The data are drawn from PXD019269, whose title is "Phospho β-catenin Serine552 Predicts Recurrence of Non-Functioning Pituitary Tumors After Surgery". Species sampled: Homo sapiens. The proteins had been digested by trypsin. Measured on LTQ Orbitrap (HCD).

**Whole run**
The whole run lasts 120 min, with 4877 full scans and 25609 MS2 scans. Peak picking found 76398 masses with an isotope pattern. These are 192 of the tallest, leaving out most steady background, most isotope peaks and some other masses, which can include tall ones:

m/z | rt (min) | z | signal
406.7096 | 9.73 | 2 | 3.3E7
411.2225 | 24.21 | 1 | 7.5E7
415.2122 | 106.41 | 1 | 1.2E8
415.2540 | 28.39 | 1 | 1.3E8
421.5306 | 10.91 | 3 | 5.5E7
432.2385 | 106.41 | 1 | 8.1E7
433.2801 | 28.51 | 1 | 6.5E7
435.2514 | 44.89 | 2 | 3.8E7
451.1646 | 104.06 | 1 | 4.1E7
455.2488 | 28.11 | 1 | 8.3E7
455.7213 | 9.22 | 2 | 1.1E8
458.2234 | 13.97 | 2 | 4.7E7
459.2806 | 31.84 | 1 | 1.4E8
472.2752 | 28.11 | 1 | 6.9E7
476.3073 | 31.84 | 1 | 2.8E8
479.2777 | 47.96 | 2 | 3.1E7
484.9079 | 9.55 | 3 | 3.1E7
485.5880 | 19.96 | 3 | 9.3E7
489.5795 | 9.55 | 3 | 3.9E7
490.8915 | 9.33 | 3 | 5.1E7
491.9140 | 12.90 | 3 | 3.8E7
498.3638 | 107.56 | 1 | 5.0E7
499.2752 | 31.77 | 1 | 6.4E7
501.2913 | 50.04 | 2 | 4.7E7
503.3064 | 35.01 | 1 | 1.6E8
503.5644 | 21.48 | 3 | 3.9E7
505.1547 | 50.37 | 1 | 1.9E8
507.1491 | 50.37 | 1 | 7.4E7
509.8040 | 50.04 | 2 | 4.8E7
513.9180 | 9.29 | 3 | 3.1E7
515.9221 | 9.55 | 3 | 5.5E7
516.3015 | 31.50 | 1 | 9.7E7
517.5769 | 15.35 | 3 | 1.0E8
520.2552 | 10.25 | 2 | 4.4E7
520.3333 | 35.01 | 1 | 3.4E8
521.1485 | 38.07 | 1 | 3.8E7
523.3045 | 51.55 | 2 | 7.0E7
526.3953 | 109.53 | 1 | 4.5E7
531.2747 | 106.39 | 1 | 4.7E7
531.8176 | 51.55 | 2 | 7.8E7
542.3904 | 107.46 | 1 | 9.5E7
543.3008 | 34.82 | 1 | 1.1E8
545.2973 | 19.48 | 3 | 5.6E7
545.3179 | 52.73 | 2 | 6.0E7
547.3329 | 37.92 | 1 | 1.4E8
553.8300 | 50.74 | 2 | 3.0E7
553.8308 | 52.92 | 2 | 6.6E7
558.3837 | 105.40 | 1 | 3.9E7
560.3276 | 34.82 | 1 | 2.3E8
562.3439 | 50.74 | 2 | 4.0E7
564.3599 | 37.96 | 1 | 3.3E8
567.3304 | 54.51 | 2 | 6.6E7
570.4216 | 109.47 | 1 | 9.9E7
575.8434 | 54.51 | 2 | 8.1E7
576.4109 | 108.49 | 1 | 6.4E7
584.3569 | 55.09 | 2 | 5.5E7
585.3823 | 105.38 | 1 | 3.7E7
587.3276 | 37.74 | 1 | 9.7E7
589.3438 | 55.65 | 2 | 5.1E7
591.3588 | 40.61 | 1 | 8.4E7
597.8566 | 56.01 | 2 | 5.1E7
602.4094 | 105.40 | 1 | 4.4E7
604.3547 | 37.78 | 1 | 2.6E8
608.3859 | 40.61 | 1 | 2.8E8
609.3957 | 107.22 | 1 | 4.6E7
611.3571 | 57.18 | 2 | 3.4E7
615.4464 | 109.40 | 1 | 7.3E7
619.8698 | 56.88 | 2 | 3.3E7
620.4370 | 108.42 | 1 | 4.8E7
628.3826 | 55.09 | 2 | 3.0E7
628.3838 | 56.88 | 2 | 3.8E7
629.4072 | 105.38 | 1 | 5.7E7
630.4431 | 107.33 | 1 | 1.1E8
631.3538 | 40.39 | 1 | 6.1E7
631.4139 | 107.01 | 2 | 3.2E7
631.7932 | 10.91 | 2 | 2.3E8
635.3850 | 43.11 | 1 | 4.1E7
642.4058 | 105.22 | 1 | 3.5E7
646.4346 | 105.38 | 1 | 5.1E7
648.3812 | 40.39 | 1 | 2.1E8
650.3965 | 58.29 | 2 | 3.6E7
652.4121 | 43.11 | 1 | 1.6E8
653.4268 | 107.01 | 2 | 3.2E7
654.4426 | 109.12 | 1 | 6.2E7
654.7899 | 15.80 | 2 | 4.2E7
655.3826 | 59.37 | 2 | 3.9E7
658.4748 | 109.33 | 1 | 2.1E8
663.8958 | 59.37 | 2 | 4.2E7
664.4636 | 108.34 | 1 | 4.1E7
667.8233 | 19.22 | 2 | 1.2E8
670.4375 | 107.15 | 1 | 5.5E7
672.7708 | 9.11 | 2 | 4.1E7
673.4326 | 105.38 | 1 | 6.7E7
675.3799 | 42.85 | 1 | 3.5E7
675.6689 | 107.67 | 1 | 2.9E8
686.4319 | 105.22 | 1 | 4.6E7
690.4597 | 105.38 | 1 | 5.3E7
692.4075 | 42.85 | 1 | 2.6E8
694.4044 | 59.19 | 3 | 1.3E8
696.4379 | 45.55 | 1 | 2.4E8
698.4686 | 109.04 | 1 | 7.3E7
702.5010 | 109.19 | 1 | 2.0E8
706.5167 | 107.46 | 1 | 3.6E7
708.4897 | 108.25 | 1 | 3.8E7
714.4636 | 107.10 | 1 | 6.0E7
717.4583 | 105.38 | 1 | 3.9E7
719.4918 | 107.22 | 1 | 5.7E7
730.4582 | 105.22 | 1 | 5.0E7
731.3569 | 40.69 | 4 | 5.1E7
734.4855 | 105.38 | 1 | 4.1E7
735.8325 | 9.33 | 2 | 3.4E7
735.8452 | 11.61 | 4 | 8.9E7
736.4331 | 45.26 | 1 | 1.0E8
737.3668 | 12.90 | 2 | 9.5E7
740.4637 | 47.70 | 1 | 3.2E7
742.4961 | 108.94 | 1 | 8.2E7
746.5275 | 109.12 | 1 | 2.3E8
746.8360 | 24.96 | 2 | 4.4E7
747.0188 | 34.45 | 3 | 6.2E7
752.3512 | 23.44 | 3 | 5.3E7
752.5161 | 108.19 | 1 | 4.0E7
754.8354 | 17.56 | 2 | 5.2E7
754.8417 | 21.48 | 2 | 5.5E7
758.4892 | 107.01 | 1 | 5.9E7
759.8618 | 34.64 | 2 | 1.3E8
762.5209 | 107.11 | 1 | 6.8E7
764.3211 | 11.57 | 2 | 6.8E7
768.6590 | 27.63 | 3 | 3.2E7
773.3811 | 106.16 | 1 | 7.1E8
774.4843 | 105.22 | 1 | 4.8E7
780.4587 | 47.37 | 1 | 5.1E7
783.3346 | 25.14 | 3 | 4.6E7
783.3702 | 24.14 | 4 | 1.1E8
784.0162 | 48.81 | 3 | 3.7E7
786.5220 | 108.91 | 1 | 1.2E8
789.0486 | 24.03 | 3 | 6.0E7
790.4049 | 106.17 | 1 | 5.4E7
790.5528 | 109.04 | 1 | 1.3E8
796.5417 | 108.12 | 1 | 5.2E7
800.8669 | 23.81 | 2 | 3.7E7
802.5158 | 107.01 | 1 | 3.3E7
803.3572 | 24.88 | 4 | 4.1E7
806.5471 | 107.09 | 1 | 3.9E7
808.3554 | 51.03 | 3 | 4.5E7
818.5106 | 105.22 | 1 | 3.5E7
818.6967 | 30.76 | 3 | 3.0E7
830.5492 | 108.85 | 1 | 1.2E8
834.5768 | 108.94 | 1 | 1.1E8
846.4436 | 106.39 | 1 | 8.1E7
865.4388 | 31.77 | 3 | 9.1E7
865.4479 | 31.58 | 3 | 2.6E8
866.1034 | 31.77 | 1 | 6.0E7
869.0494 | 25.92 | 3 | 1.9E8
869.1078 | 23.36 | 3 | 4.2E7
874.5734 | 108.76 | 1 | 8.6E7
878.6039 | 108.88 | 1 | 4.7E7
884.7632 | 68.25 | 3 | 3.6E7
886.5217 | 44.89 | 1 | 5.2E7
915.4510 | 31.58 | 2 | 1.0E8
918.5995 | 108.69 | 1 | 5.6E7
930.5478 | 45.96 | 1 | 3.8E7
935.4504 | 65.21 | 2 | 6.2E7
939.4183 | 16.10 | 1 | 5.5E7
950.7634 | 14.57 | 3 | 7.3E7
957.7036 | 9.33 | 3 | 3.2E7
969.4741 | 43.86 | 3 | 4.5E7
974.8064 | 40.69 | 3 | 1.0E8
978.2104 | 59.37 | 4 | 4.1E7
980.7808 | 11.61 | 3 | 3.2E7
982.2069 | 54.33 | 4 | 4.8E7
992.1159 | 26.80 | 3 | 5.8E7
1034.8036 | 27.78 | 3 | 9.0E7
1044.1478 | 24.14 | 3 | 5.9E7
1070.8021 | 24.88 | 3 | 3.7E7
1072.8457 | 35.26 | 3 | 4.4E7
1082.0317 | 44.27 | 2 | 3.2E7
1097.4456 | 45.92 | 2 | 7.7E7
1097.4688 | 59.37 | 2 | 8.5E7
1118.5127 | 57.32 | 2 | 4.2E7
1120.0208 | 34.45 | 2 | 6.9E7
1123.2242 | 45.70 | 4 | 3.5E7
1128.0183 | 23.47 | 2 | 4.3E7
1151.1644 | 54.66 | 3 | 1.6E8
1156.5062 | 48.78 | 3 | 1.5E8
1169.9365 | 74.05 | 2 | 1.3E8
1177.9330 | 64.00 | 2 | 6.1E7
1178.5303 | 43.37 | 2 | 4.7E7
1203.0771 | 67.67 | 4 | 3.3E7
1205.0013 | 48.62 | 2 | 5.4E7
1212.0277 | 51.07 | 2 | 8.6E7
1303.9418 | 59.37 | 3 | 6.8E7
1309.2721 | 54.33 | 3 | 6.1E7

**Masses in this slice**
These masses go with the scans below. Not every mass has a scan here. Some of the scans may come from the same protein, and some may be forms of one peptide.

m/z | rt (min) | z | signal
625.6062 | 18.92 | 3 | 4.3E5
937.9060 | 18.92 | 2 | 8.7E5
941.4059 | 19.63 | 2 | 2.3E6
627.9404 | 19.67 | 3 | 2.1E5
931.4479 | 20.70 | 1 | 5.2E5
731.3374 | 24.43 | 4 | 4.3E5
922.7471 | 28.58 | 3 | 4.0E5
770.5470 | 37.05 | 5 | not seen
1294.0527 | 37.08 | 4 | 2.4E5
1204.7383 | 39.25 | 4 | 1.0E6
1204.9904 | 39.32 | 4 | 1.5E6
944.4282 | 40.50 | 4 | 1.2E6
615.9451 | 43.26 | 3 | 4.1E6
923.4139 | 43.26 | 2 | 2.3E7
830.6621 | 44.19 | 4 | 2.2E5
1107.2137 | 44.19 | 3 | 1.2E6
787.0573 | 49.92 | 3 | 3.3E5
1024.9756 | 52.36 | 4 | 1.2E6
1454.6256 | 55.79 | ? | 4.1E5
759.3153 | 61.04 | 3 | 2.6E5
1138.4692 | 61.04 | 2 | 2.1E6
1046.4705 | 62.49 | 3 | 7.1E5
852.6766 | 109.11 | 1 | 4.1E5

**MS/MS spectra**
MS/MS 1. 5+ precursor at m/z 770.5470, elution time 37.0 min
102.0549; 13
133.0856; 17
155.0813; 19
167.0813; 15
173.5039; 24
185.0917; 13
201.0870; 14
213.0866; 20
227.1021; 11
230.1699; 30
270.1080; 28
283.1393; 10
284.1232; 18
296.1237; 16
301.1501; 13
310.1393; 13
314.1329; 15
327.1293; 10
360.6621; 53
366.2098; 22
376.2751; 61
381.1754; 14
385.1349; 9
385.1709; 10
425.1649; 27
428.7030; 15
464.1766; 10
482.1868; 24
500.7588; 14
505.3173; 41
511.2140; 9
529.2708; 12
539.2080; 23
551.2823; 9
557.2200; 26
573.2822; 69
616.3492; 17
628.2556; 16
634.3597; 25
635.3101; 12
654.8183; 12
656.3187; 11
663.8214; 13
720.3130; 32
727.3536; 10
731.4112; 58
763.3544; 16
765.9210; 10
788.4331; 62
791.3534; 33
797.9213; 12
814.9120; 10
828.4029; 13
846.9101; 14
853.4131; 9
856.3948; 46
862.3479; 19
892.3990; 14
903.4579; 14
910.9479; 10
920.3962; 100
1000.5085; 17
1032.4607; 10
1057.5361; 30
Best match: [+229.1629]-GGGGDM[+15.9949]AEPSEAGDAPPDDGPPGELGPDGPDGPEEK[+229.1629] selected as M+1 (90%)
Protein: U1 small nuclear ribonucleoprotein 70 kDa (SNRNP70, P08621)
Peak assignments:
ion	m/z
E immonium	102.0549
int. GP	155.0813
int. PS-H2O	167.0813
int. PS	185.0917
int. AE	201.0870
int. PD	213.0866
int. EP	227.1021
cleaved tag	230.1699
int. DGP	270.1080
int. DAP	284.1232
int. EPS-H2O	296.1237
int. PPD	310.1393
int. EPS	314.1329
int. GPDG	327.1293
y4++	366.2098
y1	376.2751
int. DAPP	381.1754
int. PDDG	385.1349
int. AEPS	385.1709
int. PPDD	425.1649
int. PPDDG	482.1868
y7++	500.7588
y2	505.3173
y8++	529.2708
int. PDGPDG	539.2080
int. PPGELG	551.2823
int. PSEAGD	557.2200
b5	573.2822
y3-H2O	616.3492
y3	634.3597
y10++	635.3101
y11-H2O++	654.8183
b6-CH4SO	656.3187
y11++	663.8214
b6	720.3130
b7-CH4SO	727.3536
y4	731.4112
a7	763.3544
y5	788.4331
b7	791.3534
y15-NH3++	853.4131
b8-CH4SO	856.3948
a8	892.3990
y6	903.4579
b8	920.3962
y7	1000.5085
y8	1057.5361

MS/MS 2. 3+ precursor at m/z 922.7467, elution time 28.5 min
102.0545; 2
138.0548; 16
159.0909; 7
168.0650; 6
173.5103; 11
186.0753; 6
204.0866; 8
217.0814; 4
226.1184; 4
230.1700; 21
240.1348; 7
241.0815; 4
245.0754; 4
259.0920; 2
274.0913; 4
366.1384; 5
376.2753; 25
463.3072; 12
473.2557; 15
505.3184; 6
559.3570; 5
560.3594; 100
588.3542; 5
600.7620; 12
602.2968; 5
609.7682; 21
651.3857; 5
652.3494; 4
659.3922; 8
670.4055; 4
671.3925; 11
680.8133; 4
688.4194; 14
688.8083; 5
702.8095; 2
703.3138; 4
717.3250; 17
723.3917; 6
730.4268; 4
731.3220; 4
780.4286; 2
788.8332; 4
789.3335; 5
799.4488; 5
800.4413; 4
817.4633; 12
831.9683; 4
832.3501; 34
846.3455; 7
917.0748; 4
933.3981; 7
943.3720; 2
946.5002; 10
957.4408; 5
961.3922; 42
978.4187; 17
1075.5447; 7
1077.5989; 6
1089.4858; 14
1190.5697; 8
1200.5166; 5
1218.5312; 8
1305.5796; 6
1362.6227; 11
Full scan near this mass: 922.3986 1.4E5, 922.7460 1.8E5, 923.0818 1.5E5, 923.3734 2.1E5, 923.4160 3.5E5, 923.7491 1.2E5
Best match: GADEDDEK[+229.1629]EWGDDEEEQPSK[+229.1629] (99%)
Protein: Spliceosome associated factor 3, U4/U6 recycling protein (SART3, Q15020)
Peak assignments:
ion	m/z
E immonium	102.0545
W immonium	159.0909
int. DE-CO	217.0814
int. QP	226.1184
cleaved tag	230.1700
int. EE-H2O	241.0815
int. DE	245.0754
int. EE	259.0920
y1	376.2753
y2	463.3072
y3	560.3594
b9-H2O++	600.7620
b9++	609.7682
y4-H2O	670.4055
y4-NH3	671.3925
y4	688.4194
b10++	702.8095
b10++ 13C	703.3138
b11++	731.3220
b12++	788.8332
b12++ 13C	789.3335
y5-H2O	799.4488
y5-NH3	800.4413
y5	817.4633
b13++	846.3455
precursor-NH3+++	917.0748
y6	946.5002
y7	1075.5447
b8	1089.4858
y8	1190.5697
b9-H2O	1200.5166
b9	1218.5312
y10	1362.6227

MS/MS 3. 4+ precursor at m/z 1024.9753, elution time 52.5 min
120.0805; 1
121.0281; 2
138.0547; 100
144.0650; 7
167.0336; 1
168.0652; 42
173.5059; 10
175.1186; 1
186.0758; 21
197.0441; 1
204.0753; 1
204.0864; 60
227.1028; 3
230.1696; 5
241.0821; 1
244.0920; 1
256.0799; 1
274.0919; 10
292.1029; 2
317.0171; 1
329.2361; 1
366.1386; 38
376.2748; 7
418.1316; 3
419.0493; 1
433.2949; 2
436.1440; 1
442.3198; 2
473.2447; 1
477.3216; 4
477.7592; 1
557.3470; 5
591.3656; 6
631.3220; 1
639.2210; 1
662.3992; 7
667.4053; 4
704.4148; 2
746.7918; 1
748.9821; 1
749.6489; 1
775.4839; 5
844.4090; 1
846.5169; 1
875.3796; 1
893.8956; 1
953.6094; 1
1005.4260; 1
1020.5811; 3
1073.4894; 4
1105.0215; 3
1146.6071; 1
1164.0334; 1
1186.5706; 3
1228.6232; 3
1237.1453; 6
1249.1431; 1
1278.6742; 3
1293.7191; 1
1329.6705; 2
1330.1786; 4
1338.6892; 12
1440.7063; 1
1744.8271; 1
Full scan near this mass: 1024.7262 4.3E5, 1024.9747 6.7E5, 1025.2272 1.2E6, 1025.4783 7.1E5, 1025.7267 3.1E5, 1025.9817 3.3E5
Best match: [+229.1629]-VIDFNC[+57.0215]TTSSVSSALANTK[+229.1629], glycosylated (about 1623 Da of glycan, composition uncertain), taking the precursor as the M+1 isotope peak (90%)
Protein: Histidine-rich glycoprotein (HRG, P04196)
Peak assignments:
ion	m/z
F immonium	120.0805
HexNAc fragment oxonium	138.0547
HexNAc fragment oxonium	144.0650
HexNAc-2H2O oxonium	168.0652
HexNAc-H2O oxonium	186.0758
HexNAc oxonium	204.0864
cleaved tag	230.1696
b1	329.2361
HexHexNAc oxonium	366.1386
y1	376.2748
b2	442.3198
y2	477.3216
b3	557.3470
y3	591.3656
y4	662.3992
b4	704.4148
y5	775.4839
y6	846.5169
y8	1020.5811
Y0++	1237.1453
y11	1293.7191
Y1++	1338.6892

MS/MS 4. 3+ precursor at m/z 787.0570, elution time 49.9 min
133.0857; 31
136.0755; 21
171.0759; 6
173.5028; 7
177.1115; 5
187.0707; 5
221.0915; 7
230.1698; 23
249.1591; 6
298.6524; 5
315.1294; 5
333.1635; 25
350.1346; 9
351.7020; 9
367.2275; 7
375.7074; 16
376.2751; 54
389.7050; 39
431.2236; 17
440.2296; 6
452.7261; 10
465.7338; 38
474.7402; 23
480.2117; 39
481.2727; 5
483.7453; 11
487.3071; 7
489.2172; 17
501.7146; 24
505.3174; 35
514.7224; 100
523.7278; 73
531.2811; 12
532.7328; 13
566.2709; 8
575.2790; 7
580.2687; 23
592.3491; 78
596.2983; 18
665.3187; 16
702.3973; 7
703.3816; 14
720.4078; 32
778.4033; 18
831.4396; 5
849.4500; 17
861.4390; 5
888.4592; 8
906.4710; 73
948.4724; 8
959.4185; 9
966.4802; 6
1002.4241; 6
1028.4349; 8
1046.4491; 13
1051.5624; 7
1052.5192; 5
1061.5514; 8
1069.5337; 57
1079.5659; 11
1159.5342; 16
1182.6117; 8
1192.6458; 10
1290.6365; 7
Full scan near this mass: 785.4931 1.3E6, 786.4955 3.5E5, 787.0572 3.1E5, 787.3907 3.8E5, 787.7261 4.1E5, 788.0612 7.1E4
Best match: [+229.1629]-HNDS[+79.9663]LTSLIYGEQSEK[+229.1629] (99%)
Protein: Osmosensitive cation channel TMEM63C (TMEM63C, Q9P1W3)
Peak assignments:
ion	m/z
Y immonium	136.0755
int. GE	187.0707
int. YG	221.0915
cleaved tag	230.1698
b3++	298.6524
int. GEQ	315.1294
b4-H3PO4++	333.1635
int. YGE	350.1346
y4-H2O++	351.7020
b1	367.2275
y1	376.2751
b5-H3PO4++	389.7050
b6-H3PO4++	440.2296
b6-H2O++	480.2117
b2	481.2727
b7-H3PO4++	483.7453
y2-H2O	487.3071
b6++	489.2172
y2	505.3174
b7-H2O++	523.7278
b7++	532.7328
b8-H2O++	580.2687
y3	592.3491
b3	596.2983
b4-H3PO4	665.3187
y4-H2O	702.3973
y4-NH3	703.3816
y4	720.4078
b5-H3PO4	778.4033
y5-H2O	831.4396
y5	849.4500
y6-H2O	888.4592
y6	906.4710
b6-H2O	959.4185
b7-H3PO4	966.4802
b7-H2O	1046.4491
y7	1069.5337
b8-H3PO4	1079.5659
b8-H2O	1159.5342
y8	1182.6117
b9-H3PO4	1192.6458
b9	1290.6365

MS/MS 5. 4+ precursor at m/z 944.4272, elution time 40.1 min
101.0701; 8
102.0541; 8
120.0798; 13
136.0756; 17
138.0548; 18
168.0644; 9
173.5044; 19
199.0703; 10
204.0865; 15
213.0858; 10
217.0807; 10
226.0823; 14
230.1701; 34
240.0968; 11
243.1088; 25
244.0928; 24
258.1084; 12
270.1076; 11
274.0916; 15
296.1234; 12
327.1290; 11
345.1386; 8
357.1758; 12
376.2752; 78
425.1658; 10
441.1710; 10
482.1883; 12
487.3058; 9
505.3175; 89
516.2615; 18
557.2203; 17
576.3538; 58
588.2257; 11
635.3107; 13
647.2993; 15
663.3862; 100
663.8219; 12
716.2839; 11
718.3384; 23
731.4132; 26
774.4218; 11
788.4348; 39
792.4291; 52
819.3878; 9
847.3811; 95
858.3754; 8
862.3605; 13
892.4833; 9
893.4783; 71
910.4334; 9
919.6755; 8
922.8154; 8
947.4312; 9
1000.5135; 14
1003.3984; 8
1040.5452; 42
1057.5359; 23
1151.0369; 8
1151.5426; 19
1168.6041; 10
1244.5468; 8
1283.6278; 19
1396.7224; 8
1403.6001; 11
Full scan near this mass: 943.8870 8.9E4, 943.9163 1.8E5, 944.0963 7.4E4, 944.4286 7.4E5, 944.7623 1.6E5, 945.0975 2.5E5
Best match: [+229.1629]-GGGDMAEPSEAGDAPPDDGPPGELGPDGPDGPEEK[+229.1629] (90%)
Protein: U1 small nuclear ribonucleoprotein 70 kDa (SNRNP70, P08621)
Peak assignments:
ion	m/z
E immonium	102.0541
cleaved tag	230.1701
int. EAG-H2O	240.0968
int. AGD	244.0928
int. EAG	258.1084
int. DGP	270.1076
int. GPDG	327.1290
int. SEAG	345.1386
int. GELG	357.1758
y1	376.2752
int. PPDD	425.1658
int. PPDDG	482.1883
y2-H2O	487.3058
y2	505.3175
b4	516.2615
int. PSEAGD	557.2203
y10++	635.3107
b5	647.2993
y11++	663.8219
b6	718.3384
y4	731.4132
y5	788.4348
a7	819.3878
b7	847.3811
y7	1000.5135
y8	1057.5359
y21++	1151.0369
y21++ 13C	1151.5426
b13	1403.6001

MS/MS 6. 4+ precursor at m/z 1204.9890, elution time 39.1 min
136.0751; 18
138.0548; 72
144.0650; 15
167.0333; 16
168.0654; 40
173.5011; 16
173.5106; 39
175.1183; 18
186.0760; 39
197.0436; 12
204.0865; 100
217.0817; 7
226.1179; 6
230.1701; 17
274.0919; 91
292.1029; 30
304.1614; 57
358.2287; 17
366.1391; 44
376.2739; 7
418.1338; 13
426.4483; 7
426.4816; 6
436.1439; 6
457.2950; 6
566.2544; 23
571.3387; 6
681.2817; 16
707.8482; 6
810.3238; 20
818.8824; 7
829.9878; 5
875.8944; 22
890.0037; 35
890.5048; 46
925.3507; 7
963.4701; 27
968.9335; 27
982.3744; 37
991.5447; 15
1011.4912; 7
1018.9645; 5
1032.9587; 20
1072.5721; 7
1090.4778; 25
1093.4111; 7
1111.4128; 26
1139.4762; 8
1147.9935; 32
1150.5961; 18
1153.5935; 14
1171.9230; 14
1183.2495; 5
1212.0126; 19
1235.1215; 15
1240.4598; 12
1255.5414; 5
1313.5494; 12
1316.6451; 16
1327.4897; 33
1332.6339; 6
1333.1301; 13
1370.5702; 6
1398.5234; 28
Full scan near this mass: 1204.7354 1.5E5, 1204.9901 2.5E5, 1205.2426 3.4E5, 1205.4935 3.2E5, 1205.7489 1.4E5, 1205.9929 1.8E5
Best match: [+229.1629]-QVNYNDGSQEDRDWQDDQSDNQSDYSVASEEGDEDFDER selected as M+1 (85%); alternatively [+229.1629]-QVNYNDGSQEDRDWQDDQSDN[+0.9840]QSDYSVASEEGDEDFDER (10%)
A deamidated peptide is hard to tell from a heavier isotope of the unmodified one.
Protein: Chromodomain-helicase-DNA-binding protein 4 (CHD4, Q14839)
Peak assignments, assuming the first:
ion	m/z
Y immonium	136.0751
y1	175.1183
cleaved tag	230.1701
y2	304.1614
b1	358.2287
b2	457.2950
y4	566.2544
b3	571.3387
y5	681.2817
y6	810.3238
b13++	875.8944
y7	925.3507
b6	963.4701
b14++	968.9335
y8	982.3744
b15++	1032.9587
b16++	1090.4778
y9-H2O	1093.4111
y9	1111.4128
b17-NH3++	1139.4762
b17++	1147.9935
b18++	1212.0126
y10	1240.4598
b19++	1255.5414
y11	1327.4897
y12	1398.5234

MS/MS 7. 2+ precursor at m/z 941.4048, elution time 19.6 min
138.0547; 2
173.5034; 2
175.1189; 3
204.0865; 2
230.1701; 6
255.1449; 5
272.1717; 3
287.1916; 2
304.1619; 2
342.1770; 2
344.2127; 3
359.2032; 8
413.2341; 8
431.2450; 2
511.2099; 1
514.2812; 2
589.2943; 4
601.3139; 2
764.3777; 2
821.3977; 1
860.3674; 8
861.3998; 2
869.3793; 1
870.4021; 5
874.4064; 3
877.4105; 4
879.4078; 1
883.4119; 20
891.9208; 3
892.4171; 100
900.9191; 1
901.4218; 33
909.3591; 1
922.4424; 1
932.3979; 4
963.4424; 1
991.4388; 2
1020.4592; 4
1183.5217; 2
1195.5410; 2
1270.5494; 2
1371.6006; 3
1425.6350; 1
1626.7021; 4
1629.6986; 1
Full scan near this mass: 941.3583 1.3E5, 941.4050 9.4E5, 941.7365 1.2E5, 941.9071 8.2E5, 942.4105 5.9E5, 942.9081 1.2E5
Best match: [+229.1629]-GGS[+79.9663]TSYGTGSETESPR (98%)
Protein: Fibrinogen alpha chain (FGA, P02671)
Peak assignments:
ion	m/z
y1	175.1189
cleaved tag	230.1701
y2-NH3	255.1449
y2	272.1717
b1	287.1916
y3-NH3	342.1770
b2	344.2127
y3	359.2032
b3-H3PO4	413.2341
b3	511.2099
b4-H3PO4	514.2812
y5	589.2943
b5-H3PO4	601.3139
b6-H3PO4	764.3777
b7-H3PO4	821.3977
precursor-H3PO4++	892.4171
b8-H3PO4	922.4424
precursor-H2O++	932.3979
y9	963.4424
y10	1020.4592
y11	1183.5217
b11-H3PO4	1195.5410
y12	1270.5494
y13	1371.6006
b13-H3PO4	1425.6350

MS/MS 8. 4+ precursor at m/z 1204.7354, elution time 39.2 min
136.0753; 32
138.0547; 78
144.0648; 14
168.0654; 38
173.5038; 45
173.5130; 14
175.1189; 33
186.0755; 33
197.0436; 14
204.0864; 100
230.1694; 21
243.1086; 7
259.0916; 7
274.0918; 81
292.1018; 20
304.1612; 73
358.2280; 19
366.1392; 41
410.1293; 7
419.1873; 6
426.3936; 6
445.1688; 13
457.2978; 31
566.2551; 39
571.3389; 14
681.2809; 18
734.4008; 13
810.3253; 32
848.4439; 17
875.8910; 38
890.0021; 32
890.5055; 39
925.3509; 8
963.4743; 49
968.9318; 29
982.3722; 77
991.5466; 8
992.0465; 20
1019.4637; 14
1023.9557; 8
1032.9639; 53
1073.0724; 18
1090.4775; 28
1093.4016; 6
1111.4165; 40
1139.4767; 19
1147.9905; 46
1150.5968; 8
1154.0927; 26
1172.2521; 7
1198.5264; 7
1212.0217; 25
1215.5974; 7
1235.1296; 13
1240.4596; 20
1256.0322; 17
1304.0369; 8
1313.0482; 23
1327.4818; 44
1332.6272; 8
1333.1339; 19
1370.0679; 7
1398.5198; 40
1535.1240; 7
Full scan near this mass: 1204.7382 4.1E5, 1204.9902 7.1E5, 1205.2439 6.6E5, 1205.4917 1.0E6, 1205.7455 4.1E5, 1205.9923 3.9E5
Best match: [+229.1629]-QVNYNDGSQEDRDWQDDQSDNQSDYSVASEEGDEDFDER (99%)
Protein: Chromodomain-helicase-DNA-binding protein 4 (CHD4, Q14839)
Peak assignments:
ion	m/z
Y immonium	136.0753
y1	175.1189
cleaved tag	230.1694
int. NQ	243.1086
int. EE	259.0916
y2	304.1612
b1	358.2280
y3	419.1873
int. QSDN	445.1688
b2	457.2978
y4	566.2551
b3	571.3389
y5	681.2809
b4	734.4008
y6	810.3253
b5	848.4439
b13++	875.8910
y7	925.3509
b6	963.4743
b14++	968.9318
y8	982.3722
b15-H2O++	1023.9557
b15++	1032.9639
b16++	1090.4775
y9-H2O	1093.4016
y9	1111.4165
b17-NH3++	1139.4767
b17++	1147.9905
b18++	1212.0217
y10	1240.4596
b20-H2O++	1304.0369
b20++	1313.0482
y11	1327.4818
b21++	1370.0679
y12	1398.5198
b24++	1535.1240

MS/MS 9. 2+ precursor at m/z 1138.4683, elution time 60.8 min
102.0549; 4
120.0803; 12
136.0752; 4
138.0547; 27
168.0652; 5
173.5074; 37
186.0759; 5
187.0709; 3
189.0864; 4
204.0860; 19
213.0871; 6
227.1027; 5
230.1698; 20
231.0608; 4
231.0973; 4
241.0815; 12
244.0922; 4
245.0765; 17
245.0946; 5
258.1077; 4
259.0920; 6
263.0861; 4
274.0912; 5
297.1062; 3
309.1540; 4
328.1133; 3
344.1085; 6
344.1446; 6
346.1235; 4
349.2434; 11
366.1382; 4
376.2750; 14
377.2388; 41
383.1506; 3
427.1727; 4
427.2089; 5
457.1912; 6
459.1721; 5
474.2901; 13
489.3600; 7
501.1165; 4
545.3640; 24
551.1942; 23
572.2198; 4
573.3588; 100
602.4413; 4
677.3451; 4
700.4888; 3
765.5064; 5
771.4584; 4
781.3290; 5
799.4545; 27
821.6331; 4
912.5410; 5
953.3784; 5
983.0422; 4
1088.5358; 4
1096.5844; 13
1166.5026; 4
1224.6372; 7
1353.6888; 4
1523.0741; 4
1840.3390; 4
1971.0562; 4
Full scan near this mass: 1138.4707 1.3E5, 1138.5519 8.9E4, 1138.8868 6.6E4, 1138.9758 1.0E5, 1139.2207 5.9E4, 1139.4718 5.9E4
Best match: [+229.1629]-FPVPELS[+79.9663]DQEGDSSSEED (99%)
Protein: Protein pelota homolog (PELO, Q9BRX2)
Peak assignments:
ion	m/z
E immonium	102.0549
F immonium	120.0803
int. EG	187.0709
int. PE	227.1027
cleaved tag	230.1698
int. EE-CO	231.0973
int. EE-H2O	241.0815
int. DQ	244.0922
y2-H2O	245.0765
int. QE	258.1077
int. EE	259.0920
y2	263.0861
int. SEE-H2O	328.1133
int. SEE	346.1235
a1	349.2434
b1	377.2388
b2	474.2901
a3	545.3640
b3	573.3588
a5	771.4584
b5	799.4545
b6	912.5410
b8-H3PO4	1096.5844
b9-H3PO4	1224.6372
b10-H3PO4	1353.6888

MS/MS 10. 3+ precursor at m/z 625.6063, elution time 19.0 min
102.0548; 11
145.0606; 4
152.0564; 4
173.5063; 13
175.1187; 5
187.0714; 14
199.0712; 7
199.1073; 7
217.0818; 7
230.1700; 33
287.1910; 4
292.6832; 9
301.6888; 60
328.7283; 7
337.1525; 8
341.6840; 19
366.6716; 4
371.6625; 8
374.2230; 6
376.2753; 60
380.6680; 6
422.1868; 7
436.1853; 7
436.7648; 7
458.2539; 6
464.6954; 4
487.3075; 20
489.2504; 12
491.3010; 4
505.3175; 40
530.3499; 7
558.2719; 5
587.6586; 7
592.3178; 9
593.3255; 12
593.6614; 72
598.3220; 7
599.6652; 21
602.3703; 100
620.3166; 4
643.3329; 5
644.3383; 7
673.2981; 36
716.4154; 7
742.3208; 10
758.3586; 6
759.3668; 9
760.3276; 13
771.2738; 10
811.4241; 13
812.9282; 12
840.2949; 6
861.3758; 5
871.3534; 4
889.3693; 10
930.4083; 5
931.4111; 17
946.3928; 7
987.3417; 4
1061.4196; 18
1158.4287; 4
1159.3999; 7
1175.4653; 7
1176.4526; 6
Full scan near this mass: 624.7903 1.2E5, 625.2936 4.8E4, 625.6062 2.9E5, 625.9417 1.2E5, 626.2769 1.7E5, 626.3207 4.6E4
Best match: [+229.1629]-GSDS[+79.9663]DSEGDNPEK[+229.1629] (99%)
Protein: Vacuolar protein sorting-associated protein 4A (VPS4A, Q9UN37)
Peak assignments:
ion	m/z
E immonium	102.0548
int. EG	187.0714
int. SE-H2O	199.0712
int. SE	217.0818
cleaved tag	230.1700
b1	287.1910
y3-H2O++	292.6832
y3++	301.6888
b2	374.2230
y1	376.2753
y2-H2O	487.3075
b3	489.2504
y2	505.3175
b4-H3PO4	558.2719
y3	602.3703
b5-H3PO4	673.2981
y4	716.4154
b6-H3PO4	760.3276
b5	771.2738
b6-H2O	840.2949
b7-H3PO4	889.3693
b8-H3PO4	946.3928
b7	987.3417
b9-H3PO4	1061.4196
b9	1159.3999
b10-H3PO4	1175.4653

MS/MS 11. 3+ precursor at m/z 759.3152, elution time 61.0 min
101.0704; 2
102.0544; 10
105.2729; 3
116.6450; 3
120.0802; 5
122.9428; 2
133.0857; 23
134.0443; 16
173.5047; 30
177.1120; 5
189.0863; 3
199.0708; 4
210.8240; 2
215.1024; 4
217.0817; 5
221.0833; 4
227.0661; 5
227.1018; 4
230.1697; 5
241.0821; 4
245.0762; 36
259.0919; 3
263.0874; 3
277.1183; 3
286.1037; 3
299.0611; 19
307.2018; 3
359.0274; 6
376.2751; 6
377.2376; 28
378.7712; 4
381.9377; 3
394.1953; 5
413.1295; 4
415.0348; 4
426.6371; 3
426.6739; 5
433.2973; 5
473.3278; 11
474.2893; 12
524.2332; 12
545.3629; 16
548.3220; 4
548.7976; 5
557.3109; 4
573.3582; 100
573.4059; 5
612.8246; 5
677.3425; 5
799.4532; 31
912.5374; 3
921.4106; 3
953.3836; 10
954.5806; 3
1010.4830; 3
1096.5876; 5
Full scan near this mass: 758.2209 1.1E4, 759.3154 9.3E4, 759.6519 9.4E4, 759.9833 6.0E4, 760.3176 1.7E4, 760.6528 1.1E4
The same neutral mass as scan 9, at another charge and at about the same time. The peaks in common include that scan's b1, b2, b3, b5, b6 and y2.
Best match: [+229.1629]-FPVPELS[+79.9663]DQEGDSSSEED (90%)
Protein: Protein pelota homolog (PELO, Q9BRX2)
Peak assignments:
ion	m/z
Q immonium	101.0704
E immonium	102.0544
F immonium	120.0802
y1	134.0443
int. SE-CO	189.0863
int. SE-H2O	199.0708
int. SE	217.0817
int. PE	227.1018
cleaved tag	230.1697
int. EE-H2O	241.0821
y2-H2O	245.0762
int. EE	259.0919
y2	263.0874
b1	377.2376
b2	474.2893
a3	545.3629
b3	573.3582
b5	799.4532
b6	912.5374
b8-H3PO4	1096.5876

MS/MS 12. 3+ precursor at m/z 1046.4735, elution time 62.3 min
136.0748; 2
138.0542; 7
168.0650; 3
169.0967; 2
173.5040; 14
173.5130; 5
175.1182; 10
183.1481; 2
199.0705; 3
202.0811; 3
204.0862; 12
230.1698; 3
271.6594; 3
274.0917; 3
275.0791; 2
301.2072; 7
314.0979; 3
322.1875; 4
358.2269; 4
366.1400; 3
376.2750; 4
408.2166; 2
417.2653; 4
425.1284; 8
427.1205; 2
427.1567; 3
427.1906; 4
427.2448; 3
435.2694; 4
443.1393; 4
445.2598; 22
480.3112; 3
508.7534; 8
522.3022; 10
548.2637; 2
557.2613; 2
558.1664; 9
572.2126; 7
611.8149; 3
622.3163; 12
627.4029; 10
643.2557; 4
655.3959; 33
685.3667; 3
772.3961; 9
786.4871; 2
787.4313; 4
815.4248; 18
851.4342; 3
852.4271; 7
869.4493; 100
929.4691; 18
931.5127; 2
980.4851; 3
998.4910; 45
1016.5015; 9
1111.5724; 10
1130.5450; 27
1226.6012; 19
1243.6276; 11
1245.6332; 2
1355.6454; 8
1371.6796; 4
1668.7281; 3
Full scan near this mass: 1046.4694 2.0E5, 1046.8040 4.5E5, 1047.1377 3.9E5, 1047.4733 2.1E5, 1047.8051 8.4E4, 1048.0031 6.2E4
Best match: [+229.1629]-AGSPLC[+57.0215]NSNLQDS[+79.9663]EEDIEPSYSLFR (99%)
Protein: Rho GTPase-activating protein 35 (ARHGAP35, Q9NRY4)
Peak assignments:
ion	m/z
Y immonium	136.0748
y1	175.1182
int. NS	202.0811
cleaved tag	230.1698
int. C[+57.0215]N	275.0791
b1	301.2072
y2	322.1875
b2	358.2269
a3	417.2653
b3-H2O	427.2448
y3	435.2694
b3	445.2598
y4	522.3022
a5	627.4029
b5	655.3959
y5	685.3667
y6	772.3961
a6	787.4313
b6	815.4248
y7-H2O	851.4342
y7-NH3	852.4271
y7	869.4493
b7	929.4691
y8-H2O	980.4851
y8	998.4910
b8	1016.5015
y9	1111.5724
b9	1130.5450
y10	1226.6012
b10	1243.6276
y11	1355.6454
b11	1371.6796
y14-H3PO4	1668.7281

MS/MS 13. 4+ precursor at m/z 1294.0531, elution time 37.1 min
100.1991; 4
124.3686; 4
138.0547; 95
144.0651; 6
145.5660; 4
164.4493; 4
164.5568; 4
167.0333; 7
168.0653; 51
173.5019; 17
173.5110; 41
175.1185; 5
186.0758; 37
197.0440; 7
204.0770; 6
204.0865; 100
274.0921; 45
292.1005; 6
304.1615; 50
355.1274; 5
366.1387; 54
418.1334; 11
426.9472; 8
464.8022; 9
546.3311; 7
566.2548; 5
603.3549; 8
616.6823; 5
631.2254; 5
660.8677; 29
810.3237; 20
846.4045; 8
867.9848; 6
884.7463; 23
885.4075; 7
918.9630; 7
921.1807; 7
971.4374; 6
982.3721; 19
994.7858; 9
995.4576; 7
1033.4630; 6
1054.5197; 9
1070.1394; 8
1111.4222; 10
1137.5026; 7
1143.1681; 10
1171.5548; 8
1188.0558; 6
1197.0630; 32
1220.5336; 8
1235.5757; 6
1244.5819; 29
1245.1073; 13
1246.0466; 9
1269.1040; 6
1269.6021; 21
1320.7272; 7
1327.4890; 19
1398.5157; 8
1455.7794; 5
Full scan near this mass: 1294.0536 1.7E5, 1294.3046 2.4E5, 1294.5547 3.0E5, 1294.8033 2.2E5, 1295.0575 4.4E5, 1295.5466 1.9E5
Compared with scan 8, this peptide measures about 357.27 Da heavier. Shared peaks include scan 8's y1, y2, y4, y6, y8, y9, y11 and y12. Shifted by that mass, divided by the ion's charge: that scan's b6 to 1320.7272 (b7 here), b13++ to 1054.5197 (b14++ here), b16++ to 1269.1040 (b17++ here).
Best match: [+229.1629]-K[+229.1629]QVNYNDGSQEDRDWQDDQSDNQSDYSVASEEGDEDFDER (90%)
Protein: Chromodomain-helicase-DNA-binding protein 4 (CHD4, Q14839)
Peak assignments:
ion	m/z
y1	175.1185
y2	304.1615
b4++	464.8022
b5++	546.3311
y4	566.2548
b6++	603.3549
b7++	660.8677
y6	810.3237
b17+++	846.4045
b18+++	884.7463
b12++	918.9630
y8	982.3721
b21+++	994.7858
b14++	1054.5197
y9	1111.4222
b17++	1269.1040
b7	1320.7272
y11	1327.4890
y12	1398.5157

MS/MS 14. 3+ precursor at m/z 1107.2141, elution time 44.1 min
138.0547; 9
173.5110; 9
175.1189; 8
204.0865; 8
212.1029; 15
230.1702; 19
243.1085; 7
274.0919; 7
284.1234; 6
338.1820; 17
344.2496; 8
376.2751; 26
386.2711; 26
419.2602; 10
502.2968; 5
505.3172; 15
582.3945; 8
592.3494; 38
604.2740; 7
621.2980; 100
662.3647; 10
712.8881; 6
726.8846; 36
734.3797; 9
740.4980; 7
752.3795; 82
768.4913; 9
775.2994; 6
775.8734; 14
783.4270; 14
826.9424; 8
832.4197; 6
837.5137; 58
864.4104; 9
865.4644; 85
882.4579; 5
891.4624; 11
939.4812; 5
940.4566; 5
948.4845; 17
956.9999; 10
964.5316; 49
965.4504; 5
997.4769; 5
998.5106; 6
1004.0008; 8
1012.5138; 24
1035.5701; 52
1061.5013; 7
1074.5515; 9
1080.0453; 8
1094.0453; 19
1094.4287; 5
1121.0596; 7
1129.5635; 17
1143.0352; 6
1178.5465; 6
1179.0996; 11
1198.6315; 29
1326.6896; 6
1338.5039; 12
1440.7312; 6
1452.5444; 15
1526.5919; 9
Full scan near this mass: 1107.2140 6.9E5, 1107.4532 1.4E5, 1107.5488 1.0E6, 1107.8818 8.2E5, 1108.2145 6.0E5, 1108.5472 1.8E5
Best match: [+229.1629]-RPVSVS[+79.9663]PSSSQEISENQYAVIC[+57.0215]SEK[+229.1629] (95%)
Protein: Syntaxin-binding protein 5 (STXBP5, Q5T5C0)
Peak assignments:
ion	m/z
cleaved tag	230.1702
int. NQ	243.1085
y1	376.2751
b1	386.2711
b6-H3PO4++	419.2602
y2	505.3172
b3	582.3945
y3	592.3494
b11-H3PO4++	662.3647
b12-H3PO4++	726.8846
a5	740.4980
y4	752.3795
b5	768.4913
b12++	775.8734
b13-H3PO4++	783.4270
b14-H3PO4++	826.9424
b13++	832.4197
b6-H3PO4	837.5137
y5	865.4644
b15-H3PO4++	891.4624
b15++	940.4566
b16-H3PO4++	948.4845
y6	964.5316
b16++	997.4769
b17-H3PO4++	1012.5138
y7	1035.5701
b17++	1061.5013
precursor-H3PO4+++	1074.5515
b18-H3PO4++	1094.0453
b19-H3PO4++	1129.5635
b18++	1143.0352
b19++	1178.5465
b20-H3PO4++	1179.0996
y8	1198.6315
y9	1326.6896
y10	1440.7312

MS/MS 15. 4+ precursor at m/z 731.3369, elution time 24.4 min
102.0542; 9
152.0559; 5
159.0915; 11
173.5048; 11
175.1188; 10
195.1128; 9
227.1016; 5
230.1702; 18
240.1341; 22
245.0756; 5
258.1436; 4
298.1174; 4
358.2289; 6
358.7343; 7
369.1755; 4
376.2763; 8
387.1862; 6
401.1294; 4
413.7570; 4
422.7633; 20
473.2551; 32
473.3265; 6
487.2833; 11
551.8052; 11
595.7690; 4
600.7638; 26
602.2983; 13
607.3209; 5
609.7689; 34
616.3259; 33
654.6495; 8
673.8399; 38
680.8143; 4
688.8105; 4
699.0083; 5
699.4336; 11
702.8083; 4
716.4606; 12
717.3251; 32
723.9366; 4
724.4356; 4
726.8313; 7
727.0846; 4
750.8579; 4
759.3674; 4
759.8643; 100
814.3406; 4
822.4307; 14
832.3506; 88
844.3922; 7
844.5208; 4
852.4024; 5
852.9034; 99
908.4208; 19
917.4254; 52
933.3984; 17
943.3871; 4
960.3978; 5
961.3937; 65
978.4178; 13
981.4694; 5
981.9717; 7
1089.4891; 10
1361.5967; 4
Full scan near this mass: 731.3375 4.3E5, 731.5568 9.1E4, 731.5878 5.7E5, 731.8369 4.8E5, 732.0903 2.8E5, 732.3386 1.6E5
Relative to scan 2, the neutral mass is about 156.10 Da heavier. The peaks in common include scan 2's b8, b9++ and b10++. Shifted by that mass: that scan's y3 to 716.4606 (y4 here), y4 to 844.5208 (y5 here).
Best match: GADEDDEK[+229.1629]EWGDDEEEQPSK[+229.1629]R (99%)
Protein: Spliceosome associated factor 3, U4/U6 recycling protein (SART3, Q15020)
Peak assignments:
ion	m/z
E immonium	102.0542
W immonium	159.0915
y1	175.1188
cleaved tag	230.1702
int. DE	245.0756
y4++	358.7343
y5-H2O++	413.7570
y5++	422.7633
y6++	487.2833
y7++	551.8052
b9-H2O++	600.7638
y8-H2O++	607.3209
b9++	609.7689
y8++	616.3259
y9++	673.8399
y4-NH3	699.4336
b10++	702.8083
y4	716.4606
precursor-H2O++++	726.8313
precursor-NH3++++	727.0846
y11-H2O++	750.8579
y11++	759.8643
y12-NH3++	844.3922
y5	844.5208
y12++	852.9034
y13-H2O++	908.4208
y13++	917.4254
b8	1089.4891

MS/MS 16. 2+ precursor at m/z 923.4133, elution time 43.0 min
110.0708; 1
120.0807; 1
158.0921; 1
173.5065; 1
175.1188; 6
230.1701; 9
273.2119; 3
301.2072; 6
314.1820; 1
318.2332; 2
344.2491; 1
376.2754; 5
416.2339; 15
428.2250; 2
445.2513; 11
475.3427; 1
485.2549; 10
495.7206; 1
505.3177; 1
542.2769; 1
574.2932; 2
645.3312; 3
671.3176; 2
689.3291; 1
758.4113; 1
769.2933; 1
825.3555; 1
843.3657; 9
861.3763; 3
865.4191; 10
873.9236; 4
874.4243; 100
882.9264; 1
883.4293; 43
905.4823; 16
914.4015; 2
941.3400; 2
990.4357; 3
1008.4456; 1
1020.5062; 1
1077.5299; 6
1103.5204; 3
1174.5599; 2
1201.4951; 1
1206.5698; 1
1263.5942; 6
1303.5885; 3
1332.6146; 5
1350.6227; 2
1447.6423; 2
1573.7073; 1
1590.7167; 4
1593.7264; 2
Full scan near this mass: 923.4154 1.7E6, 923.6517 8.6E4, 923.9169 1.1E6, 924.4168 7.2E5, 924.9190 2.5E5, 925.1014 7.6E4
Best match: [+229.1629]-ADS[+79.9663]GEGDFLAEGGGVR (99%)
Protein: Fibrinogen alpha chain (FGA, P02671)
Peak assignments:
ion	m/z
F immonium	120.0807
y1-NH3	158.0921
y1	175.1188
cleaved tag	230.1701
a1	273.2119
b1	301.2072
y3-NH3	314.1820
b2	416.2339
y5-NH3	428.2250
y5	445.2513
b3-H3PO4	485.2549
b4-H3PO4	542.2769
y6	574.2932
y7	645.3312
b5-H3PO4	671.3176
y8	758.4113
b5	769.2933
b7-H3PO4	843.3657
precursor-H3PO4++	874.4243
y9	905.4823
precursor-H2O++	914.4015
b7	941.3400
b8-H3PO4	990.4357
y10	1020.5062
y11	1077.5299
b9-H3PO4	1103.5204
b10-H3PO4	1174.5599
b9	1201.4951
y12	1206.5698
y13	1263.5942
b11-H3PO4	1303.5885
y14-H3PO4	1332.6146
y15-H3PO4	1447.6423

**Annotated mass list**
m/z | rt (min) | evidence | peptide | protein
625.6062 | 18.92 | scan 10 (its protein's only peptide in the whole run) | [+229.1629]-GSDS[+79.9663]DSEGDNPEK[+229.1629] | VPS4A (rests on one peptide)
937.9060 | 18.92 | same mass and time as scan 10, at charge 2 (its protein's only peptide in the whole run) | [+229.1629]-GSDS[+79.9663]DSEGDNPEK[+229.1629] | VPS4A (rests on one peptide)
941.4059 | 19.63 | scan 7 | [+229.1629]-GGS[+79.9663]TSYGTGSETESPR | FGA
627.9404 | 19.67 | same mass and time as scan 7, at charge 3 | [+229.1629]-GGS[+79.9663]TSYGTGSETESPR | FGA
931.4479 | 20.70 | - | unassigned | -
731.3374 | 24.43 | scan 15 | GADEDDEK[+229.1629]EWGDDEEEQPSK[+229.1629]R | SART3
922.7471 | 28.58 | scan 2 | GADEDDEK[+229.1629]EWGDDEEEQPSK[+229.1629] | SART3
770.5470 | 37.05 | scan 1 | [+229.1629]-GGGGDM[+15.9949]AEPSEAGDAPPDDGPPGELGPDGPDGPEEK[+229.1629] selected as M+1 | SNRNP70
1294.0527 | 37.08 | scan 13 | [+229.1629]-K[+229.1629]QVNYNDGSQEDRDWQDDQSDNQSDYSVASEEGDEDFDER | CHD4
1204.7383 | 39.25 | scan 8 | [+229.1629]-QVNYNDGSQEDRDWQDDQSDNQSDYSVASEEGDEDFDER | CHD4
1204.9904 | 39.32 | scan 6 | [+229.1629]-QVNYNDGSQEDRDWQDDQSDNQSDYSVASEEGDEDFDER selected as M+1 | CHD4
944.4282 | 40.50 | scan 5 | [+229.1629]-GGGDMAEPSEAGDAPPDDGPPGELGPDGPDGPEEK[+229.1629] | SNRNP70
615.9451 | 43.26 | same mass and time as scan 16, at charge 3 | [+229.1629]-ADS[+79.9663]GEGDFLAEGGGVR | FGA
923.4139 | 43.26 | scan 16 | [+229.1629]-ADS[+79.9663]GEGDFLAEGGGVR | FGA
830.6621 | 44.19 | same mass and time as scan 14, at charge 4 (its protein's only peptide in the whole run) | [+229.1629]-RPVSVS[+79.9663]PSSSQEISENQYAVIC[+57.0215]SEK[+229.1629] | STXBP5 (rests on one peptide)
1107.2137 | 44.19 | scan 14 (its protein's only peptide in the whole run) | [+229.1629]-RPVSVS[+79.9663]PSSSQEISENQYAVIC[+57.0215]SEK[+229.1629] | STXBP5 (rests on one peptide)
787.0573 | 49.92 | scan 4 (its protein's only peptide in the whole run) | [+229.1629]-HNDS[+79.9663]LTSLIYGEQSEK[+229.1629] | TMEM63C (rests on one peptide)
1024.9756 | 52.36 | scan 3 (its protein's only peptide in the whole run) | [+229.1629]-VIDFNC[+57.0215]TTSSVSSALANTK[+229.1629] plus an N-glycan near 1623 Da; its composition is open, taking the precursor as the M+1 isotope peak | HRG (rests on one peptide)
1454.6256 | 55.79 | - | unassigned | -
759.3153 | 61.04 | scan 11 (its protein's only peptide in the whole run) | [+229.1629]-FPVPELS[+79.9663]DQEGDSSSEED | PELO (rests on one peptide)
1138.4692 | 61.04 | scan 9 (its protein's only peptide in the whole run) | [+229.1629]-FPVPELS[+79.9663]DQEGDSSSEED | PELO (rests on one peptide)
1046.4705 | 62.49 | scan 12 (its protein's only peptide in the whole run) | [+229.1629]-AGSPLC[+57.0215]NSNLQDS[+79.9663]EEDIEPSYSLFR | ARHGAP35 (rests on one peptide)
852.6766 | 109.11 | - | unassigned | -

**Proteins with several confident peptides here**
- Scans 1 and 5: 2 peptides of U1 small nuclear ribonucleoprotein 70 kDa (SNRNP70, P08621). These scans cover residues 311-346 of its 437 residues.
- Scans 2 and 15: 2 peptides of Spliceosome associated factor 3, U4/U6 recycling protein (SART3, Q15020). These scans cover residues 624-644 of its 963 residues.
- Scans 6, 8 and 13: 2 peptides of Chromodomain-helicase-DNA-binding protein 4 (CHD4, Q14839). These scans cover residues 1341-1380 of its 1912 residues.
- Scans 7 and 16: 2 peptides of Fibrinogen alpha chain (FGA, P02671). These scans cover residues 20-35 and 272-287 of its 866 residues.